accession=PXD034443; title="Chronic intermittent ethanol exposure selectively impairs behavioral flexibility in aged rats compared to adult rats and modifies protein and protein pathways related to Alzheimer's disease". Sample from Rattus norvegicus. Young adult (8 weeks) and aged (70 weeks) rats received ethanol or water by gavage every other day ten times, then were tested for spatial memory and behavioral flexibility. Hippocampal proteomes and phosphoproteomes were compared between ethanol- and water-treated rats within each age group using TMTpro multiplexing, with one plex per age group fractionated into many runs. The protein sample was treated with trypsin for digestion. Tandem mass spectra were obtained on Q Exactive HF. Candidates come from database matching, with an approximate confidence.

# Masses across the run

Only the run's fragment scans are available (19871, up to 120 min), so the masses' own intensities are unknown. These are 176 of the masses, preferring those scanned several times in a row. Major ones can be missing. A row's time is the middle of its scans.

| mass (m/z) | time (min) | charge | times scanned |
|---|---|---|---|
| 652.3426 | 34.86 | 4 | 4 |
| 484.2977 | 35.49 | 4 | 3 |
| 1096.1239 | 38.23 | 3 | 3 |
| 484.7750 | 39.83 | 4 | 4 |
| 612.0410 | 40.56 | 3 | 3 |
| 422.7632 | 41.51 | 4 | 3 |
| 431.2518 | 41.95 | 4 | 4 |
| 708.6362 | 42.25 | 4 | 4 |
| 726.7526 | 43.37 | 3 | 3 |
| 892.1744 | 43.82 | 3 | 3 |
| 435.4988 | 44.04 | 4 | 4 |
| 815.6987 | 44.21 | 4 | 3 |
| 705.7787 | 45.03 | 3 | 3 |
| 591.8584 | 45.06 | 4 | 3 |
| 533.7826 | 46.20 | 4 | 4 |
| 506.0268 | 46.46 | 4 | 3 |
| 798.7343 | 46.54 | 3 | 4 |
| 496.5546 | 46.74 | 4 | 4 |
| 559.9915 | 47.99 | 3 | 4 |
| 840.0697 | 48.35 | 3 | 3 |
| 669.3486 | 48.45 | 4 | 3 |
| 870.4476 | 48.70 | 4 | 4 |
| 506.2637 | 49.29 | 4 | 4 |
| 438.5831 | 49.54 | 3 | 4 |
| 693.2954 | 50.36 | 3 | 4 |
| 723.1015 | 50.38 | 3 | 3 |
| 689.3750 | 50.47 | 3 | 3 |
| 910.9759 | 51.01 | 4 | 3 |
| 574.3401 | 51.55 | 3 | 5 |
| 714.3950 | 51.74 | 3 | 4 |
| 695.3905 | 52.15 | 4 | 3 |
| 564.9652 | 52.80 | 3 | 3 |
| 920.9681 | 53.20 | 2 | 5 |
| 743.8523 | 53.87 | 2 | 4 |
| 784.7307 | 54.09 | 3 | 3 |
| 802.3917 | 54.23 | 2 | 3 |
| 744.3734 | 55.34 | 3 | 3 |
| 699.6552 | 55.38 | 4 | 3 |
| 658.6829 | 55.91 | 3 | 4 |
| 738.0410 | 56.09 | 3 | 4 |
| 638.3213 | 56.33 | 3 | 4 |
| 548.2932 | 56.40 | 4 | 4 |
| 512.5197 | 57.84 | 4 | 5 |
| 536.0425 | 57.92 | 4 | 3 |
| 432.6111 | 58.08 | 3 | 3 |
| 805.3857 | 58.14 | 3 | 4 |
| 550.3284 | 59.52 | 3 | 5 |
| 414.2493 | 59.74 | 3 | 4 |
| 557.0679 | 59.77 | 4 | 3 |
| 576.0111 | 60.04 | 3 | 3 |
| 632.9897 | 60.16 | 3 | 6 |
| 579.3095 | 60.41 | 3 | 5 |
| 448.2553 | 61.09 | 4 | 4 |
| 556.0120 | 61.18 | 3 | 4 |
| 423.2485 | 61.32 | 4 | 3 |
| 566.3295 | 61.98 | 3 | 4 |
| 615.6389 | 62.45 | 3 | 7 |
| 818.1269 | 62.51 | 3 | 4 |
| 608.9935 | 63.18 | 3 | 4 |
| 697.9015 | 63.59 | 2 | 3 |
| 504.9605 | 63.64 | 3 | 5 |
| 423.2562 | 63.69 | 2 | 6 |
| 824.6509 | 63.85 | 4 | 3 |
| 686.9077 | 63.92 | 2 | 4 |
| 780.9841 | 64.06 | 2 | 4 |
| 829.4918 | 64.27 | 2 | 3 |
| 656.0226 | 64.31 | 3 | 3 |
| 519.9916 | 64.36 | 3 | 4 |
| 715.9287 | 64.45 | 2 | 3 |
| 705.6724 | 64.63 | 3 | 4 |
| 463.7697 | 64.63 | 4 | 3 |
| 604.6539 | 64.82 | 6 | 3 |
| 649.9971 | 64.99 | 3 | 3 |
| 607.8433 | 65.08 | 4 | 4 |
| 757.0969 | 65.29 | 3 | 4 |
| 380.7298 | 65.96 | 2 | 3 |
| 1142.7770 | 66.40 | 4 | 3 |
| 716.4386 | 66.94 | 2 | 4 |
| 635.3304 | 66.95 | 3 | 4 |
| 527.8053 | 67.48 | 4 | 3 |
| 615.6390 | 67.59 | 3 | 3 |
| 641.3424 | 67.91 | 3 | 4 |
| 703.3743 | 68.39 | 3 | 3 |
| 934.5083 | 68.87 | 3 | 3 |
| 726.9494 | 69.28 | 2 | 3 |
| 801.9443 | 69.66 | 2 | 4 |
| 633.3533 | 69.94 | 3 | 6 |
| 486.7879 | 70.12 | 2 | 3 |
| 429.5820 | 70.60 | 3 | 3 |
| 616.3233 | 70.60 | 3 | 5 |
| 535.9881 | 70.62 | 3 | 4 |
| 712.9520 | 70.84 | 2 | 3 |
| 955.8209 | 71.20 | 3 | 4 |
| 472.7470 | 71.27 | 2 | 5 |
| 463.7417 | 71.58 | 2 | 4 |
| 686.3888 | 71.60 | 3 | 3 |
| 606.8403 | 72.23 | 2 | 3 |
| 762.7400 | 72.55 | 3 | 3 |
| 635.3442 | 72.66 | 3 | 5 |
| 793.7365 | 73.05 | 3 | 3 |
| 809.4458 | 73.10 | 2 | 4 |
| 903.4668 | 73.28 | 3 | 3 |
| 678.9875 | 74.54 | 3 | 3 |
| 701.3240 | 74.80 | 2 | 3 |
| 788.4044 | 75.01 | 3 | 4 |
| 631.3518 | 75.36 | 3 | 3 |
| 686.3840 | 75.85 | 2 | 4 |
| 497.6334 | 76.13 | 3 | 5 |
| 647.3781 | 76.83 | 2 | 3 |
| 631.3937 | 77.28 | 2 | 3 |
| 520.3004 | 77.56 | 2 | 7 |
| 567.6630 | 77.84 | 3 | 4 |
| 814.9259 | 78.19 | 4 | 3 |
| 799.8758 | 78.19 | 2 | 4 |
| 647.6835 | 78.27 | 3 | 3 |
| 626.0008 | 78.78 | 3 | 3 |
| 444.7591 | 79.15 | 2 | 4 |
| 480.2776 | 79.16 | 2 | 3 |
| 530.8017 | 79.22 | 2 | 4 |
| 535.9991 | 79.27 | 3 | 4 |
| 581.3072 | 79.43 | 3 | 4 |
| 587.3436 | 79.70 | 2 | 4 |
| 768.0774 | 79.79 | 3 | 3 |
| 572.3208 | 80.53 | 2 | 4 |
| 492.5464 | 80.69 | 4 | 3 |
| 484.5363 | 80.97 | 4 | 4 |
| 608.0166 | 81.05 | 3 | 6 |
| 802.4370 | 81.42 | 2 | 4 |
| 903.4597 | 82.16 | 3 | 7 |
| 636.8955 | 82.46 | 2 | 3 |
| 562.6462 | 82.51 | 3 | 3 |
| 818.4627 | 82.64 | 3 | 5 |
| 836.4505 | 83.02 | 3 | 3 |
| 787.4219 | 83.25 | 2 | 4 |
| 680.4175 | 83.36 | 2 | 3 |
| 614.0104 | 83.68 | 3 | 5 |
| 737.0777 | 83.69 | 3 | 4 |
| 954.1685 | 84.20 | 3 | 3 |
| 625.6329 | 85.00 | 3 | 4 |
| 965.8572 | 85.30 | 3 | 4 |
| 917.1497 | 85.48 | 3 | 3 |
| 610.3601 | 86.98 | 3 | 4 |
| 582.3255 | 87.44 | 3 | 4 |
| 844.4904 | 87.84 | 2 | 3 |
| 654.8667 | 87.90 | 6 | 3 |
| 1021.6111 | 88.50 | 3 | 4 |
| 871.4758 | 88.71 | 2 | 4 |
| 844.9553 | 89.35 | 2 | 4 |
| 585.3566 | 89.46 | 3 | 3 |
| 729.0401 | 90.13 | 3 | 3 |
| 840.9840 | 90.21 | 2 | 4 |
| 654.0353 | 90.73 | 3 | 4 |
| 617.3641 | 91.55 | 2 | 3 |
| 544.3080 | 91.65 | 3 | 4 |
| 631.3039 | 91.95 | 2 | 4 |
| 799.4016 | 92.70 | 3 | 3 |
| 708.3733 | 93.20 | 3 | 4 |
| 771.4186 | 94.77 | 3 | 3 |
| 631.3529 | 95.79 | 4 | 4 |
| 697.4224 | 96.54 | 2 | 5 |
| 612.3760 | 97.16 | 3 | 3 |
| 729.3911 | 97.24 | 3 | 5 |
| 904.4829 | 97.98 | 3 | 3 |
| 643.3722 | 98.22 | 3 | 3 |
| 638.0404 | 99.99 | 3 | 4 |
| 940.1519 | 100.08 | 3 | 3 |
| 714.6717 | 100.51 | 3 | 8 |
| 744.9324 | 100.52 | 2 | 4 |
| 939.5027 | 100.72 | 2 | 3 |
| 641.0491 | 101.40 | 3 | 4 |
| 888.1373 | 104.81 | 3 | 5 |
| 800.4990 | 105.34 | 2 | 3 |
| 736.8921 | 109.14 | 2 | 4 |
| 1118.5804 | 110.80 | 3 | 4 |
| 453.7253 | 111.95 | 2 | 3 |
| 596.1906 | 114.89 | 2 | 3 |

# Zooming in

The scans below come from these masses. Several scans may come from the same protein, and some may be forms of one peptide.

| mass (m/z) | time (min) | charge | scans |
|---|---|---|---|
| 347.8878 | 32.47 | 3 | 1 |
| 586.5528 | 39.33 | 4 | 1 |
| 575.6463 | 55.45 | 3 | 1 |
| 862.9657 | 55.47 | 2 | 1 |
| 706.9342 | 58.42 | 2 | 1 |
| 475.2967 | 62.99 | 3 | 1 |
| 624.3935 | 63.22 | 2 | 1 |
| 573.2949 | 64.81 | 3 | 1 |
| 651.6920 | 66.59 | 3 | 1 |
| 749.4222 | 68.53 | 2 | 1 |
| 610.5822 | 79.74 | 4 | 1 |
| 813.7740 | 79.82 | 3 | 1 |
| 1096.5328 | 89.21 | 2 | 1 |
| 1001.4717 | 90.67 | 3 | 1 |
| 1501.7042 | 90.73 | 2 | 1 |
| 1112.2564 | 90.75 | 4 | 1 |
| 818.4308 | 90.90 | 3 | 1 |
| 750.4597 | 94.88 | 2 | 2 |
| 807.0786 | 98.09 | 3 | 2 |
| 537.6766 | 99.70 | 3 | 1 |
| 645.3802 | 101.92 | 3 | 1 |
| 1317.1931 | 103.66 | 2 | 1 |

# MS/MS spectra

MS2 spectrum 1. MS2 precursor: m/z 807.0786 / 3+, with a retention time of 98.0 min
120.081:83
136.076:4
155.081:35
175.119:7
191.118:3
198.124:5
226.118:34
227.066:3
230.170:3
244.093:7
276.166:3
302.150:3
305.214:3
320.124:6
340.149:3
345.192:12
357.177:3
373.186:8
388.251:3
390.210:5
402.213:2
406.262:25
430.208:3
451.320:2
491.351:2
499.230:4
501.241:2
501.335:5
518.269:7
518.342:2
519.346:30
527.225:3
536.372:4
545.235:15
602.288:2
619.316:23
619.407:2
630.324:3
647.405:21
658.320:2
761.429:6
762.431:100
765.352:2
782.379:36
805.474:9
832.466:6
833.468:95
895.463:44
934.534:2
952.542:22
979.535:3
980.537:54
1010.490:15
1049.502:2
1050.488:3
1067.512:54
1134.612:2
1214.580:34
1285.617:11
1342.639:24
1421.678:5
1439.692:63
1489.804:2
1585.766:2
Possible identities:
1. [+304.2071]-TLQDAFPGAFGDLYTQNTR, 0.99
Protein: Glypican-1 (Gpc1, P35053)
Fragment annotation: 175.119: y1, 276.166: y2, 390.210: y3, 518.269: y4, 619.316: y5, 782.379: y6, 895.463: y7, 1010.490: y8, 1067.512: y9, 1214.580: y10, 1285.617: y11, 1342.639: y12, 1439.692: y13, 406.262: b1, 519.346: b2, 647.405: b3, 762.431: b4, 833.468: b5, 980.537: b6, 1134.612: b8, 373.186: y3-NH3, 501.241: y4-NH3, 602.288: y5-NH3, 765.352: y6-NH3, 1049.502: y9-H2O, 1050.488: y9-NH3, 1421.678: y13-H2O, 501.335: b2-H2O, 491.351: a2, 619.407: a3, 805.474: a5, 952.542: a6, 155.081: int(PG), 226.118: int(PGA), 244.093: int(QD), 302.150: int(FPG), 320.124: int(FGD), 357.177: int(LQD), 430.208: int(PGAFG), 545.235: int(PGAFGD), 120.081: Imm-F, 136.076: Imm-Y, 305.214: whole tag

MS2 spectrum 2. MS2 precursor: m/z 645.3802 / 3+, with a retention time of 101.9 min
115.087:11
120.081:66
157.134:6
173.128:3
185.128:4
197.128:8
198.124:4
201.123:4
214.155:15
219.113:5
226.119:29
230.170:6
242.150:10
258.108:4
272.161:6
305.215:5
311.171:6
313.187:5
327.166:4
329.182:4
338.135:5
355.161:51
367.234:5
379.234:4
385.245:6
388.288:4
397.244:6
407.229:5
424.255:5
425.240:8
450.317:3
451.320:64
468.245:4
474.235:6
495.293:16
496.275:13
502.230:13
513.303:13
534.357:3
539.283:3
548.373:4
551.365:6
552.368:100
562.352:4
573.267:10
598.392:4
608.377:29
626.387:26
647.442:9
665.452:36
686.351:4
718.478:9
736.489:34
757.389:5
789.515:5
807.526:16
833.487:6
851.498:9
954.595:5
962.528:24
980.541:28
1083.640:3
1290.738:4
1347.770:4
Possible identities:
1. QLSIALPQEFAALTK[+304.2071], 0.99
Protein: Liprin-alpha-3 (Ppfia3, Q91Z79)
Fragment annotation: 451.320: y1, 552.368: y2, 665.452: y3, 736.489: y4, 807.526: y5, 954.595: y6, 1083.640: y7, 242.150: b2, 329.182: b3, 513.303: b5, 626.387: b6, 851.498: b8, 980.541: b9, 534.357: y2-H2O, 647.442: y3-H2O, 718.478: y4-H2O, 789.515: y5-H2O, 1290.738: y9-H2O, 311.171: b3-H2O, 424.255: b4-H2O, 425.240: b4-NH3, 495.293: b5-H2O, 496.275: b5-NH3, 608.377: b6-H2O, 833.487: b8-H2O, 962.528: b9-H2O, 214.155: a2, 598.392: a6, 157.134: int(IA-CO), 173.128: int(LS-CO), 185.128: int(IA), 198.124: int(PQ-CO), 201.123: int(LS), 219.113: int(FA), 226.119: int(PQ), 258.108: int(QE), 272.161: int(SIA), 355.161: int(PQE), 385.245: int(LSIA), 468.245: int(LPQE), 502.230: int(PQEF), 573.267: int(PQEFA), 120.081: Imm-F, 305.215: whole tag

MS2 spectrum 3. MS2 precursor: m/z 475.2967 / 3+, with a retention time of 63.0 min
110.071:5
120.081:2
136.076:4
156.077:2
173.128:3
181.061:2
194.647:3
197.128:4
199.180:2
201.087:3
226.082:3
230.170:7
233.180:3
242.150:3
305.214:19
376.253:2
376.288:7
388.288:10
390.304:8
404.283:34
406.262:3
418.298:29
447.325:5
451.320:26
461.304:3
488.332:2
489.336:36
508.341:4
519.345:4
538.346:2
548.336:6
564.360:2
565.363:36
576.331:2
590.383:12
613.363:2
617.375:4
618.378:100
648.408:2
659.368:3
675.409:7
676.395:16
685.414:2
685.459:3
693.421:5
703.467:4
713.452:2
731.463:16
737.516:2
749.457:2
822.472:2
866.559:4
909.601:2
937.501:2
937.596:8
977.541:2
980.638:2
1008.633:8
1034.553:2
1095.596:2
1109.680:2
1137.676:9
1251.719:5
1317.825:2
Possible identities:
1. [+304.2071]-IAELQNK[+304.2071], 0.99
Protein: Nucleoprotein TPR (Tpr, F1MA98)
Fragment annotation: 451.320: y1, 565.363: y2, 693.421: y3, 418.298: b1, 489.336: b2, 618.378: b3, 731.463: b4, 548.336: y2-NH3, 675.409: y3-H2O, 676.395: y3-NH3, 713.452: b4-H2O, 390.304: a1, 590.383: a3, 703.467: a4, 201.087: int(AE), 242.150: int(LQ), 305.214: whole tag

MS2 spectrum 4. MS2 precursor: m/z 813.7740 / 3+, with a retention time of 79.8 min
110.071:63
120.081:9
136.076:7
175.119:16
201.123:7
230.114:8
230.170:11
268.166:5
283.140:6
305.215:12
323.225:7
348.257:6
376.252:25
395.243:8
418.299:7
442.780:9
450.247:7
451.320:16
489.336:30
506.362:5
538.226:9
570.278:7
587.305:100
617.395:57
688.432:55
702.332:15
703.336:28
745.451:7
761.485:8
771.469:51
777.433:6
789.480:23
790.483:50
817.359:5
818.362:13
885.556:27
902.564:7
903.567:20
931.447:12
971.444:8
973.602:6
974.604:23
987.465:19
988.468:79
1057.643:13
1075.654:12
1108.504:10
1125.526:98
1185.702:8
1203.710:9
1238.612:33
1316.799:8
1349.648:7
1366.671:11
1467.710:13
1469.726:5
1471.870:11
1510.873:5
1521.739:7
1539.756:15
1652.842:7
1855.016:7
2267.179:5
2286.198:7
Possible identities:
1. [+304.2071]-ALQATLATQLHGIDDHFQR, 0.99
Protein: Glypican-1 (Gpc1, P35053)
Fragment annotation: 175.119: y1, 450.247: y3, 587.305: y4, 702.332: y5, 817.359: y6, 987.465: y8, 376.252: b1, 489.336: b2, 617.395: b3, 688.432: b4, 789.480: b5, 902.564: b6, 973.602: b7, 570.278: y4-NH3, 771.469: b5-H2O, 348.257: a1, 761.485: a5, 230.114: int(TQ), 110.071: Imm-H, 120.081: Imm-F, 305.215: whole tag

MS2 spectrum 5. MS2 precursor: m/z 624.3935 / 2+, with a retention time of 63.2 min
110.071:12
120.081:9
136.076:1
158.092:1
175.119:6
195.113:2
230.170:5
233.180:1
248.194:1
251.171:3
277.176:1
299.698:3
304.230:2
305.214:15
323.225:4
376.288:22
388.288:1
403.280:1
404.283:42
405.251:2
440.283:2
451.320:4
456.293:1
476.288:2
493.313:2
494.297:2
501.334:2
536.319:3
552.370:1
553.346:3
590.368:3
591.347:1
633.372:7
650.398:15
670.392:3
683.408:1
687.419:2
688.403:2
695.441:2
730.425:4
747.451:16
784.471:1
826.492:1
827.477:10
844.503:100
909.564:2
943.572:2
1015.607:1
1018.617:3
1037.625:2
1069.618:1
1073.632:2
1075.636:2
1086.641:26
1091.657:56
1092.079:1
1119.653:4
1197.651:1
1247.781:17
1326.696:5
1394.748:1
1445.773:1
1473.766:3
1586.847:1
Possible identities:
1. [+304.2071]-VPPPPPIAR, 0.99
Protein: Heterogeneous nuclear ribonucleoprotein C (Hnrnpc, G3V9R8)
Fragment annotation: 175.119: y1, 456.293: y4, 553.346: y5, 277.176: y5++, 650.398: y6, 747.451: y7, 844.503: y8, 404.283: b1, 501.334: b2, 695.441: b4, 158.092: y1-NH3, 536.319: y5-NH3, 633.372: y6-NH3, 730.425: y7-NH3, 827.477: y8-NH3, 376.288: a1, 1247.781: precursor, 195.113: int(PP), 405.251: int(PPPI), 476.288: int(PPPIA), 305.214: whole tag

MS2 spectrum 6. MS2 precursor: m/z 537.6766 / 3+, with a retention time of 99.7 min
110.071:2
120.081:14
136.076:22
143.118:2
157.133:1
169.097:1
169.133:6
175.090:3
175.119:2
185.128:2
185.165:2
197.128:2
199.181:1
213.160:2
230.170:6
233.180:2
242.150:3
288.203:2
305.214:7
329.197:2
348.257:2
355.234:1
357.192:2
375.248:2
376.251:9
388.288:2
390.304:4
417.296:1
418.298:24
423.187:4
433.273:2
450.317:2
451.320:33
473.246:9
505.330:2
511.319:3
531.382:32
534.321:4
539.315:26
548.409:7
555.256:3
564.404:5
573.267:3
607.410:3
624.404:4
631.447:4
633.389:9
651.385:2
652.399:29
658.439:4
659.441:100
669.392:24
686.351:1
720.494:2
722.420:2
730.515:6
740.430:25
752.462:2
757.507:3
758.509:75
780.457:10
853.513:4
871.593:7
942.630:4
Possible identities:
1. [+304.2071]-LLQVIAMSK[+304.2071], 0.99
Protein: Phospholipid phosphatase-related protein type 3 (Plppr3, Q7TMB0)
Fragment annotation: 451.320: y1, 669.392: y3, 740.430: y4, 853.513: y5, 418.298: b1, 531.382: b2, 659.441: b3, 758.509: b4, 871.593: b5, 942.630: b6, 651.385: y3-H2O, 722.420: y4-H2O, 390.304: a1, 631.447: a3, 730.515: a4, 157.133: int(IA-CO), 185.128: int(IA), 185.165: int(VI-CO), 213.160: int(VI), 242.150: int(LQ), 305.214: whole tag

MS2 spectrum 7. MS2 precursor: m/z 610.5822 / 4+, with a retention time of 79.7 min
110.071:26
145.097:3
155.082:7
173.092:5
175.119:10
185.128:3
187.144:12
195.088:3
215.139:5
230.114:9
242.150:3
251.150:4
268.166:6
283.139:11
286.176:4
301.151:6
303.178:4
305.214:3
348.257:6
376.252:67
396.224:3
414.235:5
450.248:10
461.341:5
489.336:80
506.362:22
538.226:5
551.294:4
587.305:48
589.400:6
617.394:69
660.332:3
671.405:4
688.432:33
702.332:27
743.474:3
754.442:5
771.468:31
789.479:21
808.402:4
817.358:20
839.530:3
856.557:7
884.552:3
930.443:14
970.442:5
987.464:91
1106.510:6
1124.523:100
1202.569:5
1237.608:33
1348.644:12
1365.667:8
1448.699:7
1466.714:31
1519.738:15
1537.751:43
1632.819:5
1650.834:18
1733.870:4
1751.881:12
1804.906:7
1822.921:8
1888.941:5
Same neutral mass as scan 4, in a different charge state and at about the same time. The peaks in common include scan 4's b4, b5, y1, y3, y4, y5, y6 and y8.
Possible identities:
1. [+304.2071]-ALQATLATQLHGIDDHFQR, 0.99
Protein: Glypican-1 (Gpc1, P35053)
Fragment annotation: 175.119: y1, 303.178: y2, 450.248: y3, 587.305: y4, 702.332: y5, 817.358: y6, 930.443: y7, 987.464: y8, 1124.523: y9, 1237.608: y10, 1365.667: y11, 1466.714: y12, 1537.751: y13, 1650.834: y14, 1751.881: y15, 1822.921: y16, 376.252: b1, 489.336: b2, 617.394: b3, 688.432: b4, 789.479: b5, 970.442: y8-NH3, 1106.510: y9-H2O, 1348.644: y11-NH3, 1448.699: y12-H2O, 1519.738: y13-H2O, 1632.819: y14-H2O, 1733.870: y15-H2O, 1804.906: y16-H2O, 671.405: b4-NH3, 771.468: b5-H2O, 884.552: b6-H2O, 348.257: a1, 461.341: a2, 589.400: a3, 145.097: int(AT-CO), 155.082: int(AT-H2O), 173.092: int(AT), 185.128: int(LA), 187.144: int(TL-CO), 195.088: int(HG), 215.139: int(TL), 230.114: int(TQ), 242.150: int(LQ), 251.150: int(LH), 268.166: int(ATL-H2O), 283.139: int(QAT-H2O), 286.176: int(ATL), 301.151: int(QAT), 414.235: int(LQAT), 110.071: Imm-H, 305.214: whole tag

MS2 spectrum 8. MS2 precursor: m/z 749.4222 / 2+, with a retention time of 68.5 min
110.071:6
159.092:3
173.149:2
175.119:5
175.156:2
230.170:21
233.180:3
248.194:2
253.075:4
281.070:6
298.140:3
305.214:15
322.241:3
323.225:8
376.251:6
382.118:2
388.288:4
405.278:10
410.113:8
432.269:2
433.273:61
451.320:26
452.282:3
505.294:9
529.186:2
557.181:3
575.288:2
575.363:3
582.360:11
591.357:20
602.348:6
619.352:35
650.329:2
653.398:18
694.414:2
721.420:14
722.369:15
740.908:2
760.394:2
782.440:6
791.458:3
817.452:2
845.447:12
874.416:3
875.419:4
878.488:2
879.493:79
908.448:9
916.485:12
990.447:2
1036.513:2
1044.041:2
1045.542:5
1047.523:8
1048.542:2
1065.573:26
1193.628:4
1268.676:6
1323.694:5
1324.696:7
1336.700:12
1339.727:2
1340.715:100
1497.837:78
Possible identities:
1. [+304.2071]-QWPEAMK[+304.2071], 0.99
Protein: Angiotensin-converting enzyme (Ace, P47820)
Fragment annotation: 451.320: y1, 582.360: y2, 653.398: y3, 782.440: y4, 879.493: y5, 1065.573: y6, 433.273: b1, 619.352: b2, 845.447: b4, 916.485: b5, 1047.523: b6, 1048.542: y6-NH3, 405.278: a1, 591.357: a2, 817.452: a4, 740.908: precursor-NH3++, 1497.837: precursor, 298.140: int(PEA), 159.092: Imm-W, 305.214: whole tag

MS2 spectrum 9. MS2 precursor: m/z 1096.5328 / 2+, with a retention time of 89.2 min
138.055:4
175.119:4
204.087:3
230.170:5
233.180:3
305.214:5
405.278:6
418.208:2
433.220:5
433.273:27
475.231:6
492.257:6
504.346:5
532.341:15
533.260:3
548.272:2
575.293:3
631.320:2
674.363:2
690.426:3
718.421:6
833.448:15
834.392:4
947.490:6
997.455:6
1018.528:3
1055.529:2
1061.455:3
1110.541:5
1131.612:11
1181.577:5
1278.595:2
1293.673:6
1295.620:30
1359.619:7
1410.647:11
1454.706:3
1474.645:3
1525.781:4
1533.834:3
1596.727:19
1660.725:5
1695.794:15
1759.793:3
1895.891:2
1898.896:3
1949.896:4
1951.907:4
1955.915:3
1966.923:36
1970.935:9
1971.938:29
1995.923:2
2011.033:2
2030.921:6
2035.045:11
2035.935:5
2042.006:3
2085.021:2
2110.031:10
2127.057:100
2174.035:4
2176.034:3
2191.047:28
Possible identities:
1. [+304.2071]-QVWDNALYC[+57.0215]VM[+15.9949]GPYR, 0.99
Protein: Synaptic vesicle glycoprotein 2B (Sv2b, Q63564)
Fragment annotation: 175.119: y1, 492.257: y4, 1061.455: y8, 1359.619: y11, 1474.645: y12, 1660.725: y13, 1759.793: y14, 433.273: b1, 532.341: b2, 718.421: b3, 833.448: b4, 947.490: b5, 1018.528: b6, 1131.612: b7, 1454.706: b9, 418.208: y3-NH3, 475.231: y4-NH3, 575.293: y5-CH4SO, 674.363: y6-CH4SO, 834.392: y7-CH4SO, 997.455: y8-CH4SO, 1110.541: y9-CH4SO, 1181.577: y10-CH4SO, 1295.620: y11-CH4SO, 1410.647: y12-CH4SO, 1596.727: y13-CH4SO, 1695.794: y14-CH4SO, 405.278: a1, 504.346: a2, 690.426: a3, 305.214: whole tag

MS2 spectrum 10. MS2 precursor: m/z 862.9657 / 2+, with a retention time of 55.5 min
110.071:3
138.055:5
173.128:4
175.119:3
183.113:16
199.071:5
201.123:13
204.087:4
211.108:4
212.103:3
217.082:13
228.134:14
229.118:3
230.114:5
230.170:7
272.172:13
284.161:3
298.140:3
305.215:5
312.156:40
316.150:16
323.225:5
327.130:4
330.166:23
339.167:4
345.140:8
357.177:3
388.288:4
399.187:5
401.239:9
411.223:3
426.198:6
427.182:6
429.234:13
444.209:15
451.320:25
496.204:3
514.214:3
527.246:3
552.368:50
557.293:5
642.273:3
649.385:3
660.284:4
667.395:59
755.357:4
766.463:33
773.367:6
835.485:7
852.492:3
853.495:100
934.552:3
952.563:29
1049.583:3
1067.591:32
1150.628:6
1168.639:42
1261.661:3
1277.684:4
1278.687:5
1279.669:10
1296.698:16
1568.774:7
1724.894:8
Possible identities:
1. ISEVQTDVSVDTK[+304.2071], 0.99
Protein: Twinfilin-1 (Twf1, Q5RJR2)
Fragment annotation: 451.320: y1, 552.368: y2, 667.395: y3, 766.463: y4, 853.495: y5, 952.563: y6, 1067.591: y7, 1168.639: y8, 1296.698: y9, 201.123: b2, 330.166: b3, 429.234: b4, 557.293: b5, 773.367: b7, 649.385: y3-H2O, 835.485: y5-H2O, 934.552: y6-H2O, 1049.583: y7-H2O, 1150.628: y8-H2O, 1278.687: y9-H2O, 1279.669: y9-NH3, 183.113: b2-H2O, 312.156: b3-H2O, 411.223: b4-H2O, 755.357: b7-H2O, 173.128: a2, 401.239: a4, 199.071: int(SE-H2O), 211.108: int(EV-H2O), 212.103: int(QT-H2O), 217.082: int(SE), 228.134: int(VQ), 229.118: int(EV), 230.114: int(QT), 298.140: int(SEV-H2O), 316.150: int(SEV), 327.130: int(QTD-H2O), 339.167: int(EVQ-H2O), 345.140: int(QTD), 357.177: int(EVQ), 444.209: int(SEVQ), 305.215: whole tag

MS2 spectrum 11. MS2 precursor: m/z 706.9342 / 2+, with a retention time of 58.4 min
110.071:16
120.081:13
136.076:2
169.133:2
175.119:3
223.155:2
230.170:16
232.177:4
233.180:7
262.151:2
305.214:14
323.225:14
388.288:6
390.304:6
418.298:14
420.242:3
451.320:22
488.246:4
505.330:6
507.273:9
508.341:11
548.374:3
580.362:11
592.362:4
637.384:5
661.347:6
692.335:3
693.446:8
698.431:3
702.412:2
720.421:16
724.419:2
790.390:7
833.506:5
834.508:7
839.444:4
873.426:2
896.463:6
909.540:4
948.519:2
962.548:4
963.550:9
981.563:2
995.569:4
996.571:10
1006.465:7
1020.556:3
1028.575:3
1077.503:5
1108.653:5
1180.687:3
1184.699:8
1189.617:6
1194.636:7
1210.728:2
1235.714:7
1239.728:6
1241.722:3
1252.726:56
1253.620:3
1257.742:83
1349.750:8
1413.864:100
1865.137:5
Possible identities:
1. [+304.2071]-LSSQIEK[+304.2071], 0.99
Protein: Nucleoprotein TPR (Tpr, F1MA98)
Fragment annotation: 451.320: y1, 580.362: y2, 693.446: y3, 995.569: y6, 418.298: b1, 505.330: b2, 592.362: b3, 720.421: b4, 833.506: b5, 962.548: b6, 702.412: b4-H2O, 390.304: a1, 305.214: whole tag

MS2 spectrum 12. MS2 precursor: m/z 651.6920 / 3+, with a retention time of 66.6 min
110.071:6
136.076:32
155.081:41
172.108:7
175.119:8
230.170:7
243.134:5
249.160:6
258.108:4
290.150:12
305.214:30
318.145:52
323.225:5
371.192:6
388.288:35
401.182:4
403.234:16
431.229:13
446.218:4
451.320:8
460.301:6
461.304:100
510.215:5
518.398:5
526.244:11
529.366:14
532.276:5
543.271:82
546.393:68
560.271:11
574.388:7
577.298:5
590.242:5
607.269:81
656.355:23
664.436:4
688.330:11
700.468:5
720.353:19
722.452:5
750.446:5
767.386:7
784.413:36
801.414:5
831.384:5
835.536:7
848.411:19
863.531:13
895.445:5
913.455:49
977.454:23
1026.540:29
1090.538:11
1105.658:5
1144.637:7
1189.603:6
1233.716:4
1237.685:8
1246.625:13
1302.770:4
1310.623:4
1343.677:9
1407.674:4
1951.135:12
Possible identities:
1. LK[+304.2071]PGYLEQLPGM[+15.9949]MR, 0.50
2. LK[+304.2071]PGYLEQLPGMM[+15.9949]R, 0.45
Protein: Glutathione S-transferase Mu 7 (Gstm7, P08009)
Fragment annotation for the first candidate: 175.119: y1, 510.215: y4, 607.269: y5, 720.353: y6, 848.411: y7, 977.454: y8, 1090.538: y9, 1310.623: y11, 1407.674: y12, 546.393: b2, 700.468: b4, 863.531: b5, 1105.658: b7, 1233.716: b8, 446.218: y4-CH4SO, 543.271: y5-CH4SO, 590.242: y5-NH3, 656.355: y6-CH4SO, 784.413: y7-CH4SO, 831.384: y7-NH3, 913.455: y8-CH4SO, 1026.540: y9-CH4SO, 1189.603: y10-CH4SO, 1246.625: y11-CH4SO, 1343.677: y12-CH4SO, 529.366: b2-NH3, 518.398: a2, 835.536: a5, 318.145: int(PGY), 371.192: int(LEQ), 431.229: int(PGYL), 560.271: int(PGYLE), 688.330: int(PGYLEQ), 750.446: int(K[+304.2071]PGY), 136.076: Imm-Y, 305.214: whole tag

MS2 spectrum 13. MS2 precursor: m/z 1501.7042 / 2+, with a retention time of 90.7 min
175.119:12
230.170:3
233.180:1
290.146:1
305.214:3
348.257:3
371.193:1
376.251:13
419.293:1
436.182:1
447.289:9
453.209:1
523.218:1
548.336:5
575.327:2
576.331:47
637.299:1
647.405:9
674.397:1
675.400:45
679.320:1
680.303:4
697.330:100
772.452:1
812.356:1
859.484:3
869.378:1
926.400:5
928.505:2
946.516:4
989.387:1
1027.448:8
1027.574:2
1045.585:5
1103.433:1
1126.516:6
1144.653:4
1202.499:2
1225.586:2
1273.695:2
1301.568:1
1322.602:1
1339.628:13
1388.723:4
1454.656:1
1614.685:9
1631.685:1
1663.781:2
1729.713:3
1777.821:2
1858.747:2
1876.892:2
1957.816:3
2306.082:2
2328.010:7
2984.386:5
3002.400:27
Possible identities:
1. [+304.2071]-AAEVPSSVVEDC[+57.0215]DNVVTGGDPFYDR, 0.99
Protein: Kinesin-like protein KIF1A (Kif1a, F1M4A4)
Fragment annotation: 175.119: y1, 290.146: y2, 453.209: y3, 697.330: y5, 812.356: y6, 869.378: y7, 926.400: y8, 1027.448: y9, 1126.516: y10, 1225.586: y11, 1339.628: y12, 1454.656: y13, 1614.685: y14, 1729.713: y15, 1858.747: y16, 1957.816: y17, 2328.010: y21, 376.251: b1, 447.289: b2, 576.331: b3, 675.400: b4, 772.452: b5, 859.484: b6, 946.516: b7, 1045.585: b8, 1144.653: b9, 1273.695: b10, 1388.723: b11, 1663.781: b13, 1777.821: b14, 1876.892: b15, 2306.082: b20, 436.182: y3-NH3, 679.320: y5-H2O, 680.303: y5-NH3, 1322.602: y12-NH3, 928.505: b7-H2O, 1027.574: b8-H2O, 348.257: a1, 419.293: a2, 548.336: a3, 647.405: a4, 3002.400: precursor, 371.193: int(VPSS), 523.218: int(DPFY), 305.214: whole tag

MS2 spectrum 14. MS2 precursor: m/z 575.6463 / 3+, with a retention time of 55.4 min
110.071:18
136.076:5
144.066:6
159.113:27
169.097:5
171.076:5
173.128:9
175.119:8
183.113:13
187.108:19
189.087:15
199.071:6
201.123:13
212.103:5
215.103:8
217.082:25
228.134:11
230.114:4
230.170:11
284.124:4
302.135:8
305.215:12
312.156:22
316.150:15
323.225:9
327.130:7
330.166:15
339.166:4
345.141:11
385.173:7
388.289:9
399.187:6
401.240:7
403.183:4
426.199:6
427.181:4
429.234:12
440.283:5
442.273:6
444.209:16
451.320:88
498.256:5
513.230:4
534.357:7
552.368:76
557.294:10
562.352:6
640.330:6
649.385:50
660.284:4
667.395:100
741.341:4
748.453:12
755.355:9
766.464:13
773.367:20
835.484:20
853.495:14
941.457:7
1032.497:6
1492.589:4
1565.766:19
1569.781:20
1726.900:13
The same neutral mass as scan 10, in a different charge state and at about the same time. Shared peaks include scan 10's b4, b5, b7, y1, y2, y3, y4 and y5.
Possible identities:
1. ISEVQTDVSVDTK[+304.2071], 0.99
Protein: Twinfilin-1 (Twf1, Q5RJR2)
Fragment annotation: 451.320: y1, 552.368: y2, 667.395: y3, 766.464: y4, 853.495: y5, 201.123: b2, 330.166: b3, 429.234: b4, 557.294: b5, 773.367: b7, 534.357: y2-H2O, 649.385: y3-H2O, 748.453: y4-H2O, 835.484: y5-H2O, 183.113: b2-H2O, 312.156: b3-H2O, 640.330: b6-H2O, 755.355: b7-H2O, 941.457: b9-H2O, 173.128: a2, 401.240: a4, 159.113: int(VS-CO), 169.097: int(VS-H2O), 187.108: int(VS), 189.087: int(SE-CO), 199.071: int(SE-H2O), 212.103: int(QT-H2O), 215.103: int(DV), 217.082: int(SE), 228.134: int(VQ), 230.114: int(QT), 284.124: int(DVS-H2O), 302.135: int(DVS), 316.150: int(SEV), 327.130: int(QTD-H2O), 345.141: int(QTD), 403.183: int(TDVS), 444.209: int(SEVQ), 305.215: whole tag

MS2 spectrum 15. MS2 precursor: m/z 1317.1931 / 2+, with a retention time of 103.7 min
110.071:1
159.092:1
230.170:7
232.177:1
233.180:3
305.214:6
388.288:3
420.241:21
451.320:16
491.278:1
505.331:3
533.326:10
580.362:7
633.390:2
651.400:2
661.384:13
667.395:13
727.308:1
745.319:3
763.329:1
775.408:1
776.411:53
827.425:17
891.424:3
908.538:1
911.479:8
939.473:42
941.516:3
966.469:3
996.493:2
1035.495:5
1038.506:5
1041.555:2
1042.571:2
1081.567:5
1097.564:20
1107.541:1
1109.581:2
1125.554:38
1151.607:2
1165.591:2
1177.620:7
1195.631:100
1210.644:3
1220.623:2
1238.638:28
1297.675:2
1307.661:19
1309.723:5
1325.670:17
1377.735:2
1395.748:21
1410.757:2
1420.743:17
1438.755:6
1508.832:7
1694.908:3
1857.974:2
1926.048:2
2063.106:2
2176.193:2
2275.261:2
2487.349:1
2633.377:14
Possible identities:
1. [+304.2071]-DIQDYWISLPGTLC[+57.0215]SEK[+304.2071], 0.99
Protein: Glypican-1 (Gpc1, P35053)
Fragment annotation: 451.320: y1, 580.362: y2, 667.395: y3, 827.425: y4, 1041.555: y6, 1195.631: y8, 1395.748: y10, 1508.832: y11, 1694.908: y12, 1857.974: y13, 420.241: b1, 533.326: b2, 661.384: b3, 776.411: b4, 939.473: b5, 1125.554: b6, 1238.638: b7, 1325.670: b8, 1438.755: b9, 1177.620: y8-H2O, 1377.735: y10-H2O, 1107.541: b6-H2O, 1220.623: b7-H2O, 1307.661: b8-H2O, 1420.743: b9-H2O, 505.331: a2, 633.390: a3, 911.479: a5, 1097.564: a6, 1210.644: a7, 1297.675: a8, 1410.757: a9, 2633.377: precursor, 159.092: Imm-W, 305.214: whole tag

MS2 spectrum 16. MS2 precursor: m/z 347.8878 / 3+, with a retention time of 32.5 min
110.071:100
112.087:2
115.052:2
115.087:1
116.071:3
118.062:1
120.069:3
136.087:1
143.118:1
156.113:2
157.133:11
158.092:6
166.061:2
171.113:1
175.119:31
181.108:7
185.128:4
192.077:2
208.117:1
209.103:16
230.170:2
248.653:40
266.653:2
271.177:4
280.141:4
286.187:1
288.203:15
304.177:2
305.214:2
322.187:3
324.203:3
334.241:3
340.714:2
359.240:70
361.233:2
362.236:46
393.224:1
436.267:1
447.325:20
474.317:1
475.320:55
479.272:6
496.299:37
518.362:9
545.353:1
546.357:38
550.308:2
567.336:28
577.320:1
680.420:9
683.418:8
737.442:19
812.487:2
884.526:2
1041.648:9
Possible identities:
1. [+304.2071]-GLAHAIR, 0.99
Protein: Glutathione S-transferase Mu 7 (Gstm7, P08009) (or a close relative)
Fragment annotation: 175.119: y1, 288.203: y2, 359.240: y3, 496.299: y4, 248.653: y4++, 567.336: y5, 680.420: y6, 340.714: y6++, 362.236: b1, 475.320: b2, 546.357: b3, 683.418: b4, 158.092: y1-NH3, 271.177: y2-NH3, 479.272: y4-NH3, 550.308: y5-NH3, 334.241: a1, 447.325: a2, 518.362: a3, 1041.648: precursor, 157.133: int(LA-CO), 181.108: int(AH-CO), 185.128: int(LA), 209.103: int(AH), 280.141: int(AHA), 322.187: int(LAH), 393.224: int(LAHA), 110.071: Imm-H, 112.087: Imm-R-NH3, 305.214: whole tag

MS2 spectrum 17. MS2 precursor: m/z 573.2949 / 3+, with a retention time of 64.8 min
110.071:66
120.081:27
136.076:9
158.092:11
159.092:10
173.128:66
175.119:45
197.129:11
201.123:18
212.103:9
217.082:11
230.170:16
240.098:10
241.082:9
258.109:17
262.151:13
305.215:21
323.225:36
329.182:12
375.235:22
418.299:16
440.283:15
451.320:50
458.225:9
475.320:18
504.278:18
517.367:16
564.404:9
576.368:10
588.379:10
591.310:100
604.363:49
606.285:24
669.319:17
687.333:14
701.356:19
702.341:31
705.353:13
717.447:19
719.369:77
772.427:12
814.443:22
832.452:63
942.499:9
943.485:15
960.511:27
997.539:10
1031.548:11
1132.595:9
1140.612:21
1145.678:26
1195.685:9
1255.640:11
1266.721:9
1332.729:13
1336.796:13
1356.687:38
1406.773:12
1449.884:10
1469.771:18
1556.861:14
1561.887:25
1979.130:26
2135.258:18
Possible identities:
1. SLQEQTAQLQSELSR, 0.99
Protein: Nucleoprotein TPR (Tpr, F1MA98)
Fragment annotation: 175.119: y1, 262.151: y2, 375.235: y3, 504.278: y4, 591.310: y5, 719.369: y6, 832.452: y7, 960.511: y8, 1031.548: y9, 1132.595: y10, 201.123: b2, 329.182: b3, 458.225: b4, 687.333: b6, 158.092: y1-NH3, 701.356: y6-H2O, 702.341: y6-NH3, 814.443: y7-H2O, 942.499: y8-H2O, 943.485: y8-NH3, 669.319: b6-H2O, 173.128: a2, 217.082: int(SE), 240.098: int(QE-H2O), 258.109: int(QE)

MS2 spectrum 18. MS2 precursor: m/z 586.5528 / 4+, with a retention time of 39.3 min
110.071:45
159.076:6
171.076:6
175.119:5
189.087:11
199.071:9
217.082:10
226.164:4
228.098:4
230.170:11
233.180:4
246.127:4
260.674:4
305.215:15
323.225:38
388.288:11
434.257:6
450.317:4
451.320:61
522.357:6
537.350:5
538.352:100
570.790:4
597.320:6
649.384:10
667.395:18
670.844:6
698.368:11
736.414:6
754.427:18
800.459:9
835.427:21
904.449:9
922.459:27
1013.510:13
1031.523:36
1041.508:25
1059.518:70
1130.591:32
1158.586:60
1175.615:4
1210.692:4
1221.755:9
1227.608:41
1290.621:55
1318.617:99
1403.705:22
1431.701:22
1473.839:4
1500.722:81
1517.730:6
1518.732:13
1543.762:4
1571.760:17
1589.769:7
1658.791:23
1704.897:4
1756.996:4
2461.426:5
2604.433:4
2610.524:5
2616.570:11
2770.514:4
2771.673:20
Possible identities:
1. [+304.2071]-EYTHSHVC[+57.0215]ISASESK[+304.2071], 0.99
Protein: Kinesin-like protein KIF1A (Kif1a, F1M4A4)
Fragment annotation: 451.320: y1, 226.164: y1++, 538.352: y2, 667.395: y3, 754.427: y4, 434.257: b1, 597.320: b2, 698.368: b3, 835.427: b4, 922.459: b5, 1059.518: b6, 1158.586: b7, 1318.617: b8, 1431.701: b9, 1518.732: b10, 1589.769: b11, 260.674: y2-H2O++, 649.384: y3-H2O, 736.414: y4-H2O, 904.449: b5-H2O, 1041.508: b6-H2O, 570.790: b7-H2O++, 1500.722: b10-H2O, 1571.760: b11-H2O, 1658.791: b12-H2O, 1031.523: a6, 1130.591: a7, 1290.621: a8, 1403.705: a9, 159.076: int(SA), 189.087: int(SE-CO), 199.071: int(SE-H2O), 217.082: int(SE), 110.071: Imm-H, 305.215: whole tag

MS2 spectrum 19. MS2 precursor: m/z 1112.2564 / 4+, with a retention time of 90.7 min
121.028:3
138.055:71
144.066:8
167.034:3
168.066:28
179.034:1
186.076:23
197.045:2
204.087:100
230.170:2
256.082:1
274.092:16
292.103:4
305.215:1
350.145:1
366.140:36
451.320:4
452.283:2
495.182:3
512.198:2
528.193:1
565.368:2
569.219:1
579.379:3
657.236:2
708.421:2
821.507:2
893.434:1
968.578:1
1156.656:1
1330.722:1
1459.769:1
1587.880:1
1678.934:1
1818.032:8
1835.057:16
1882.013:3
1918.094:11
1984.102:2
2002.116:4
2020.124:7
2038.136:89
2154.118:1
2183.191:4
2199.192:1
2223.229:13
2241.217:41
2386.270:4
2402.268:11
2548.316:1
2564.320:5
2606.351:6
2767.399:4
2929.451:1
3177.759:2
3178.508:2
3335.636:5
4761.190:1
Possible identities:
1. [+304.2071]-FINSTFLEQK[+304.2071] with an N-glycan of about 2611 Da, composition not settled, 0.90
Protein: Synaptic vesicle glycoprotein 2B (Sv2b, Q63564)
Fragment annotation: 451.320: y1, 579.379: y2, 708.421: y3, 821.507: y4, 968.578: y5, 1156.656: y7, 452.283: b1, 565.368: b2, 138.055: HexNAc fragment oxonium, 144.066: HexNAc fragment oxonium, 168.066: HexNAc-2H2O oxonium, 186.076: HexNAc-H2O oxonium, 204.087: HexNAc oxonium, 274.092: NeuAc-H2O oxonium, 292.103: NeuAc oxonium, 366.140: HexHexNAc oxonium, 528.193: Hex2HexNAc oxonium, 657.236: HexHexNAcNeuAc oxonium, 1835.057: Y0, 2038.136: Y1, 2241.217: Y2, 305.215: whole tag

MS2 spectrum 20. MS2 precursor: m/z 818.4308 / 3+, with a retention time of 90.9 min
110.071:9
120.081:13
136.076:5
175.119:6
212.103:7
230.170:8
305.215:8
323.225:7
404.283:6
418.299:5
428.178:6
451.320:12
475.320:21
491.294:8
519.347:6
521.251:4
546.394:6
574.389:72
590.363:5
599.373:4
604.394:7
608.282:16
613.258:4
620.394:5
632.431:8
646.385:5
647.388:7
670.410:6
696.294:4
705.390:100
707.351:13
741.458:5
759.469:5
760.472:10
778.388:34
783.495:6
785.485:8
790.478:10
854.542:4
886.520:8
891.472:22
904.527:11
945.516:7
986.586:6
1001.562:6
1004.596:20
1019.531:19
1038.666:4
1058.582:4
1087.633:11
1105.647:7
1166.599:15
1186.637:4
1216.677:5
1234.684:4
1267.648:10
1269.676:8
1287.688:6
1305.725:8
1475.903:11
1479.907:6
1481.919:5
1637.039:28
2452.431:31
Possible identities:
1. [+304.2071]-GLVPNTDGQTFQIAVSSQMR, 0.98
Protein: Meckelin (Tmem67, P0C152)
Fragment annotation: 175.119: y1, 521.251: y4, 608.282: y5, 707.351: y6, 778.388: y7, 891.472: y8, 1019.531: y9, 1166.599: y10, 1267.648: y11, 475.320: b2, 574.389: b3, 785.485: b5, 1001.562: b7, 1058.582: b8, 1186.637: b9, 1287.688: b10, 1269.676: b10-H2O, 546.394: a3, 212.103: int(PN), 428.178: int(PNTD), 613.258: int(PNTDGQ), 120.081: Imm-F, 305.215: whole tag

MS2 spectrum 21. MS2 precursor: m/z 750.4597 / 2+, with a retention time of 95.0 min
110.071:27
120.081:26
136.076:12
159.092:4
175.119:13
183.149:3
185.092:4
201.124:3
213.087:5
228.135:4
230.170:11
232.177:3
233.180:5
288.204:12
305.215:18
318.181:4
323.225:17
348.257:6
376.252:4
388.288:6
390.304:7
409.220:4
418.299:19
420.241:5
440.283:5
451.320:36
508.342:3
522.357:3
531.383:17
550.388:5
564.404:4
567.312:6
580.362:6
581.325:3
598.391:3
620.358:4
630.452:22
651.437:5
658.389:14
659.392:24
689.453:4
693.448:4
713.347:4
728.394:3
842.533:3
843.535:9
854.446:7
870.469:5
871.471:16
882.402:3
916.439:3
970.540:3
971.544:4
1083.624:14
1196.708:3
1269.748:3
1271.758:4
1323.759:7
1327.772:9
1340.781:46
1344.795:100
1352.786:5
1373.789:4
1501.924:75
Possible identities:
1. [+304.2071]-LLVPDIQEIR, 0.99
Protein: Kinesin-like protein KIF1A (Kif1a, F1M4A4)
Fragment annotation: 175.119: y1, 288.204: y2, 658.389: y5, 870.469: y7, 418.299: b1, 531.383: b2, 630.452: b3, 842.533: b5, 390.304: a1, 305.215: whole tag

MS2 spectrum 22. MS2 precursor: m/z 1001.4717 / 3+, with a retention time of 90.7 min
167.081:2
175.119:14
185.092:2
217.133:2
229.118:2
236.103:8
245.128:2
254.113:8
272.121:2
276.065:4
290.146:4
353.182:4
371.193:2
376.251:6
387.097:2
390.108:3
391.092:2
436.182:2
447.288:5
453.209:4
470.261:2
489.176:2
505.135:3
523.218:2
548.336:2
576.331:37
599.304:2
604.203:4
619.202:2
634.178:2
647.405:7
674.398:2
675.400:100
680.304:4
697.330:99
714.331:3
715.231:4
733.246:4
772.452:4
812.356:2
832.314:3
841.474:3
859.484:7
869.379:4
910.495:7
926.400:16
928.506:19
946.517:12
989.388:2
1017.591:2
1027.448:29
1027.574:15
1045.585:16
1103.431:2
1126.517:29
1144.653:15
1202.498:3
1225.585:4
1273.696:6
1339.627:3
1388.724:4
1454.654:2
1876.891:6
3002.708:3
Same neutral mass as scan 13, at another charge and at about the same time. Recurring here: that scan's y6, y7, y8, y9, y10, y11, y12 and y13.
Possible identities:
1. [+304.2071]-AAEVPSSVVEDC[+57.0215]DNVVTGGDPFYDR, 0.99
Protein: Kinesin-like protein KIF1A (Kif1a, F1M4A4)
Fragment annotation: 175.119: y1, 290.146: y2, 453.209: y3, 697.330: y5, 812.356: y6, 869.379: y7, 926.400: y8, 1027.448: y9, 1126.517: y10, 1225.585: y11, 1339.627: y12, 1454.654: y13, 376.251: b1, 447.288: b2, 576.331: b3, 675.400: b4, 772.452: b5, 859.484: b6, 946.517: b7, 1045.585: b8, 1144.653: b9, 1273.696: b10, 1388.724: b11, 1876.891: b15, 436.182: y3-NH3, 680.304: y5-NH3, 841.474: b6-H2O, 928.506: b7-H2O, 1027.574: b8-H2O, 548.336: a3, 647.405: a4, 1017.591: a8, 167.081: int(PS-H2O), 185.092: int(PS), 217.133: int(PF-CO), 229.118: int(EV), 245.128: int(PF), 276.065: int(DC[+57.0215]), 371.193: int(VPSS), 390.108: int(C[+57.0215]DN), 391.092: int(DC[+57.0215]D), 470.261: int(PSSVV), 489.176: int(C[+57.0215]DNV), 505.135: int(DC[+57.0215]DN), 523.218: int(DPFY), 599.304: int(PSSVVE)

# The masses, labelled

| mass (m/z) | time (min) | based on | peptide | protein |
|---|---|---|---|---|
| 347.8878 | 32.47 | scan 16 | [+304.2071]-GLAHAIR | Gstm7 (or a close relative) |
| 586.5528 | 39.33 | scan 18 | [+304.2071]-EYTHSHVC[+57.0215]ISASESK[+304.2071] | Kif1a |
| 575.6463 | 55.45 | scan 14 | ISEVQTDVSVDTK[+304.2071] | Twf1 |
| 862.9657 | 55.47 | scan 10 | ISEVQTDVSVDTK[+304.2071] | Twf1 |
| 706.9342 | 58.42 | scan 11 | [+304.2071]-LSSQIEK[+304.2071] | Tpr |
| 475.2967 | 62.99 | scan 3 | [+304.2071]-IAELQNK[+304.2071] | Tpr |
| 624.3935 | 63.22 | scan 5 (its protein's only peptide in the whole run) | [+304.2071]-VPPPPPIAR | Hnrnpc (rests on one peptide) |
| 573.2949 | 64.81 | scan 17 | SLQEQTAQLQSELSR | Tpr |
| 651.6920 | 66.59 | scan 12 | LK[+304.2071]PGYLEQLPGM[+15.9949]MR (site uncertain) | Gstm7 |
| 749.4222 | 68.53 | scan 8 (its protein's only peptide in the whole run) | [+304.2071]-QWPEAMK[+304.2071] | Ace (rests on one peptide) |
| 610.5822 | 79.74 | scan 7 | [+304.2071]-ALQATLATQLHGIDDHFQR | Gpc1 |
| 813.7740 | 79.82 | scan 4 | [+304.2071]-ALQATLATQLHGIDDHFQR | Gpc1 |
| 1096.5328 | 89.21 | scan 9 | [+304.2071]-QVWDNALYC[+57.0215]VM[+15.9949]GPYR | Sv2b |
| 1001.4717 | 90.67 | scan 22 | [+304.2071]-AAEVPSSVVEDC[+57.0215]DNVVTGGDPFYDR | Kif1a |
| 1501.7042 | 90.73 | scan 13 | [+304.2071]-AAEVPSSVVEDC[+57.0215]DNVVTGGDPFYDR | Kif1a |
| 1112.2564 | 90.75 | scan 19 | [+304.2071]-FINSTFLEQK[+304.2071] carrying about 2611 Da of N-glycan of unsettled composition | Sv2b |
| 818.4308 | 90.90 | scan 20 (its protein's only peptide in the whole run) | [+304.2071]-GLVPNTDGQTFQIAVSSQMR | Tmem67 (rests on one peptide) |
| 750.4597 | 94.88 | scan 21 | [+304.2071]-LLVPDIQEIR | Kif1a |
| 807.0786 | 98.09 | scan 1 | [+304.2071]-TLQDAFPGAFGDLYTQNTR | Gpc1 |
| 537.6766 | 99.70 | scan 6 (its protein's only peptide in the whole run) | [+304.2071]-LLQVIAMSK[+304.2071] | Plppr3 (rests on one peptide) |
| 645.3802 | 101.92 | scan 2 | QLSIALPQEFAALTK[+304.2071] | Ppfia3 |
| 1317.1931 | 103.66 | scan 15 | [+304.2071]-DIQDYWISLPGTLC[+57.0215]SEK[+304.2071] | Gpc1 |

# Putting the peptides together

- Scans 1, 4, 7 and 15: 3 peptides of Glypican-1 (Gpc1, P35053). These scans cover residues 95-113, 121-139 and 388-404 of its 558 residues.
- Scans 3, 11 and 17: 3 peptides of Nucleoprotein TPR (Tpr, F1MA98). These scans cover residues 576-582, 837-843 and 1512-1526 of its 2360 residues.
- Scans 9 and 19: 2 peptides of Synaptic vesicle glycoprotein 2B (Sv2b, Q63564). These scans cover residues 373-387 and 514-523 of its 683 residues.
- Scans 12 and 16: 2 peptides of Glutathione S-transferase Mu 7 (Gstm7, P08009). These scans cover residues 12-18 and 123-136 of its 218 residues. 1 of the peptides could also come from a close relative.
- Scans 13, 18, 21 and 22: 3 peptides of Kinesin-like protein KIF1A (Kif1a, F1M4A4). These scans cover residues 828-852, 1483-1497 and 1579-1588 of its 1707 residues.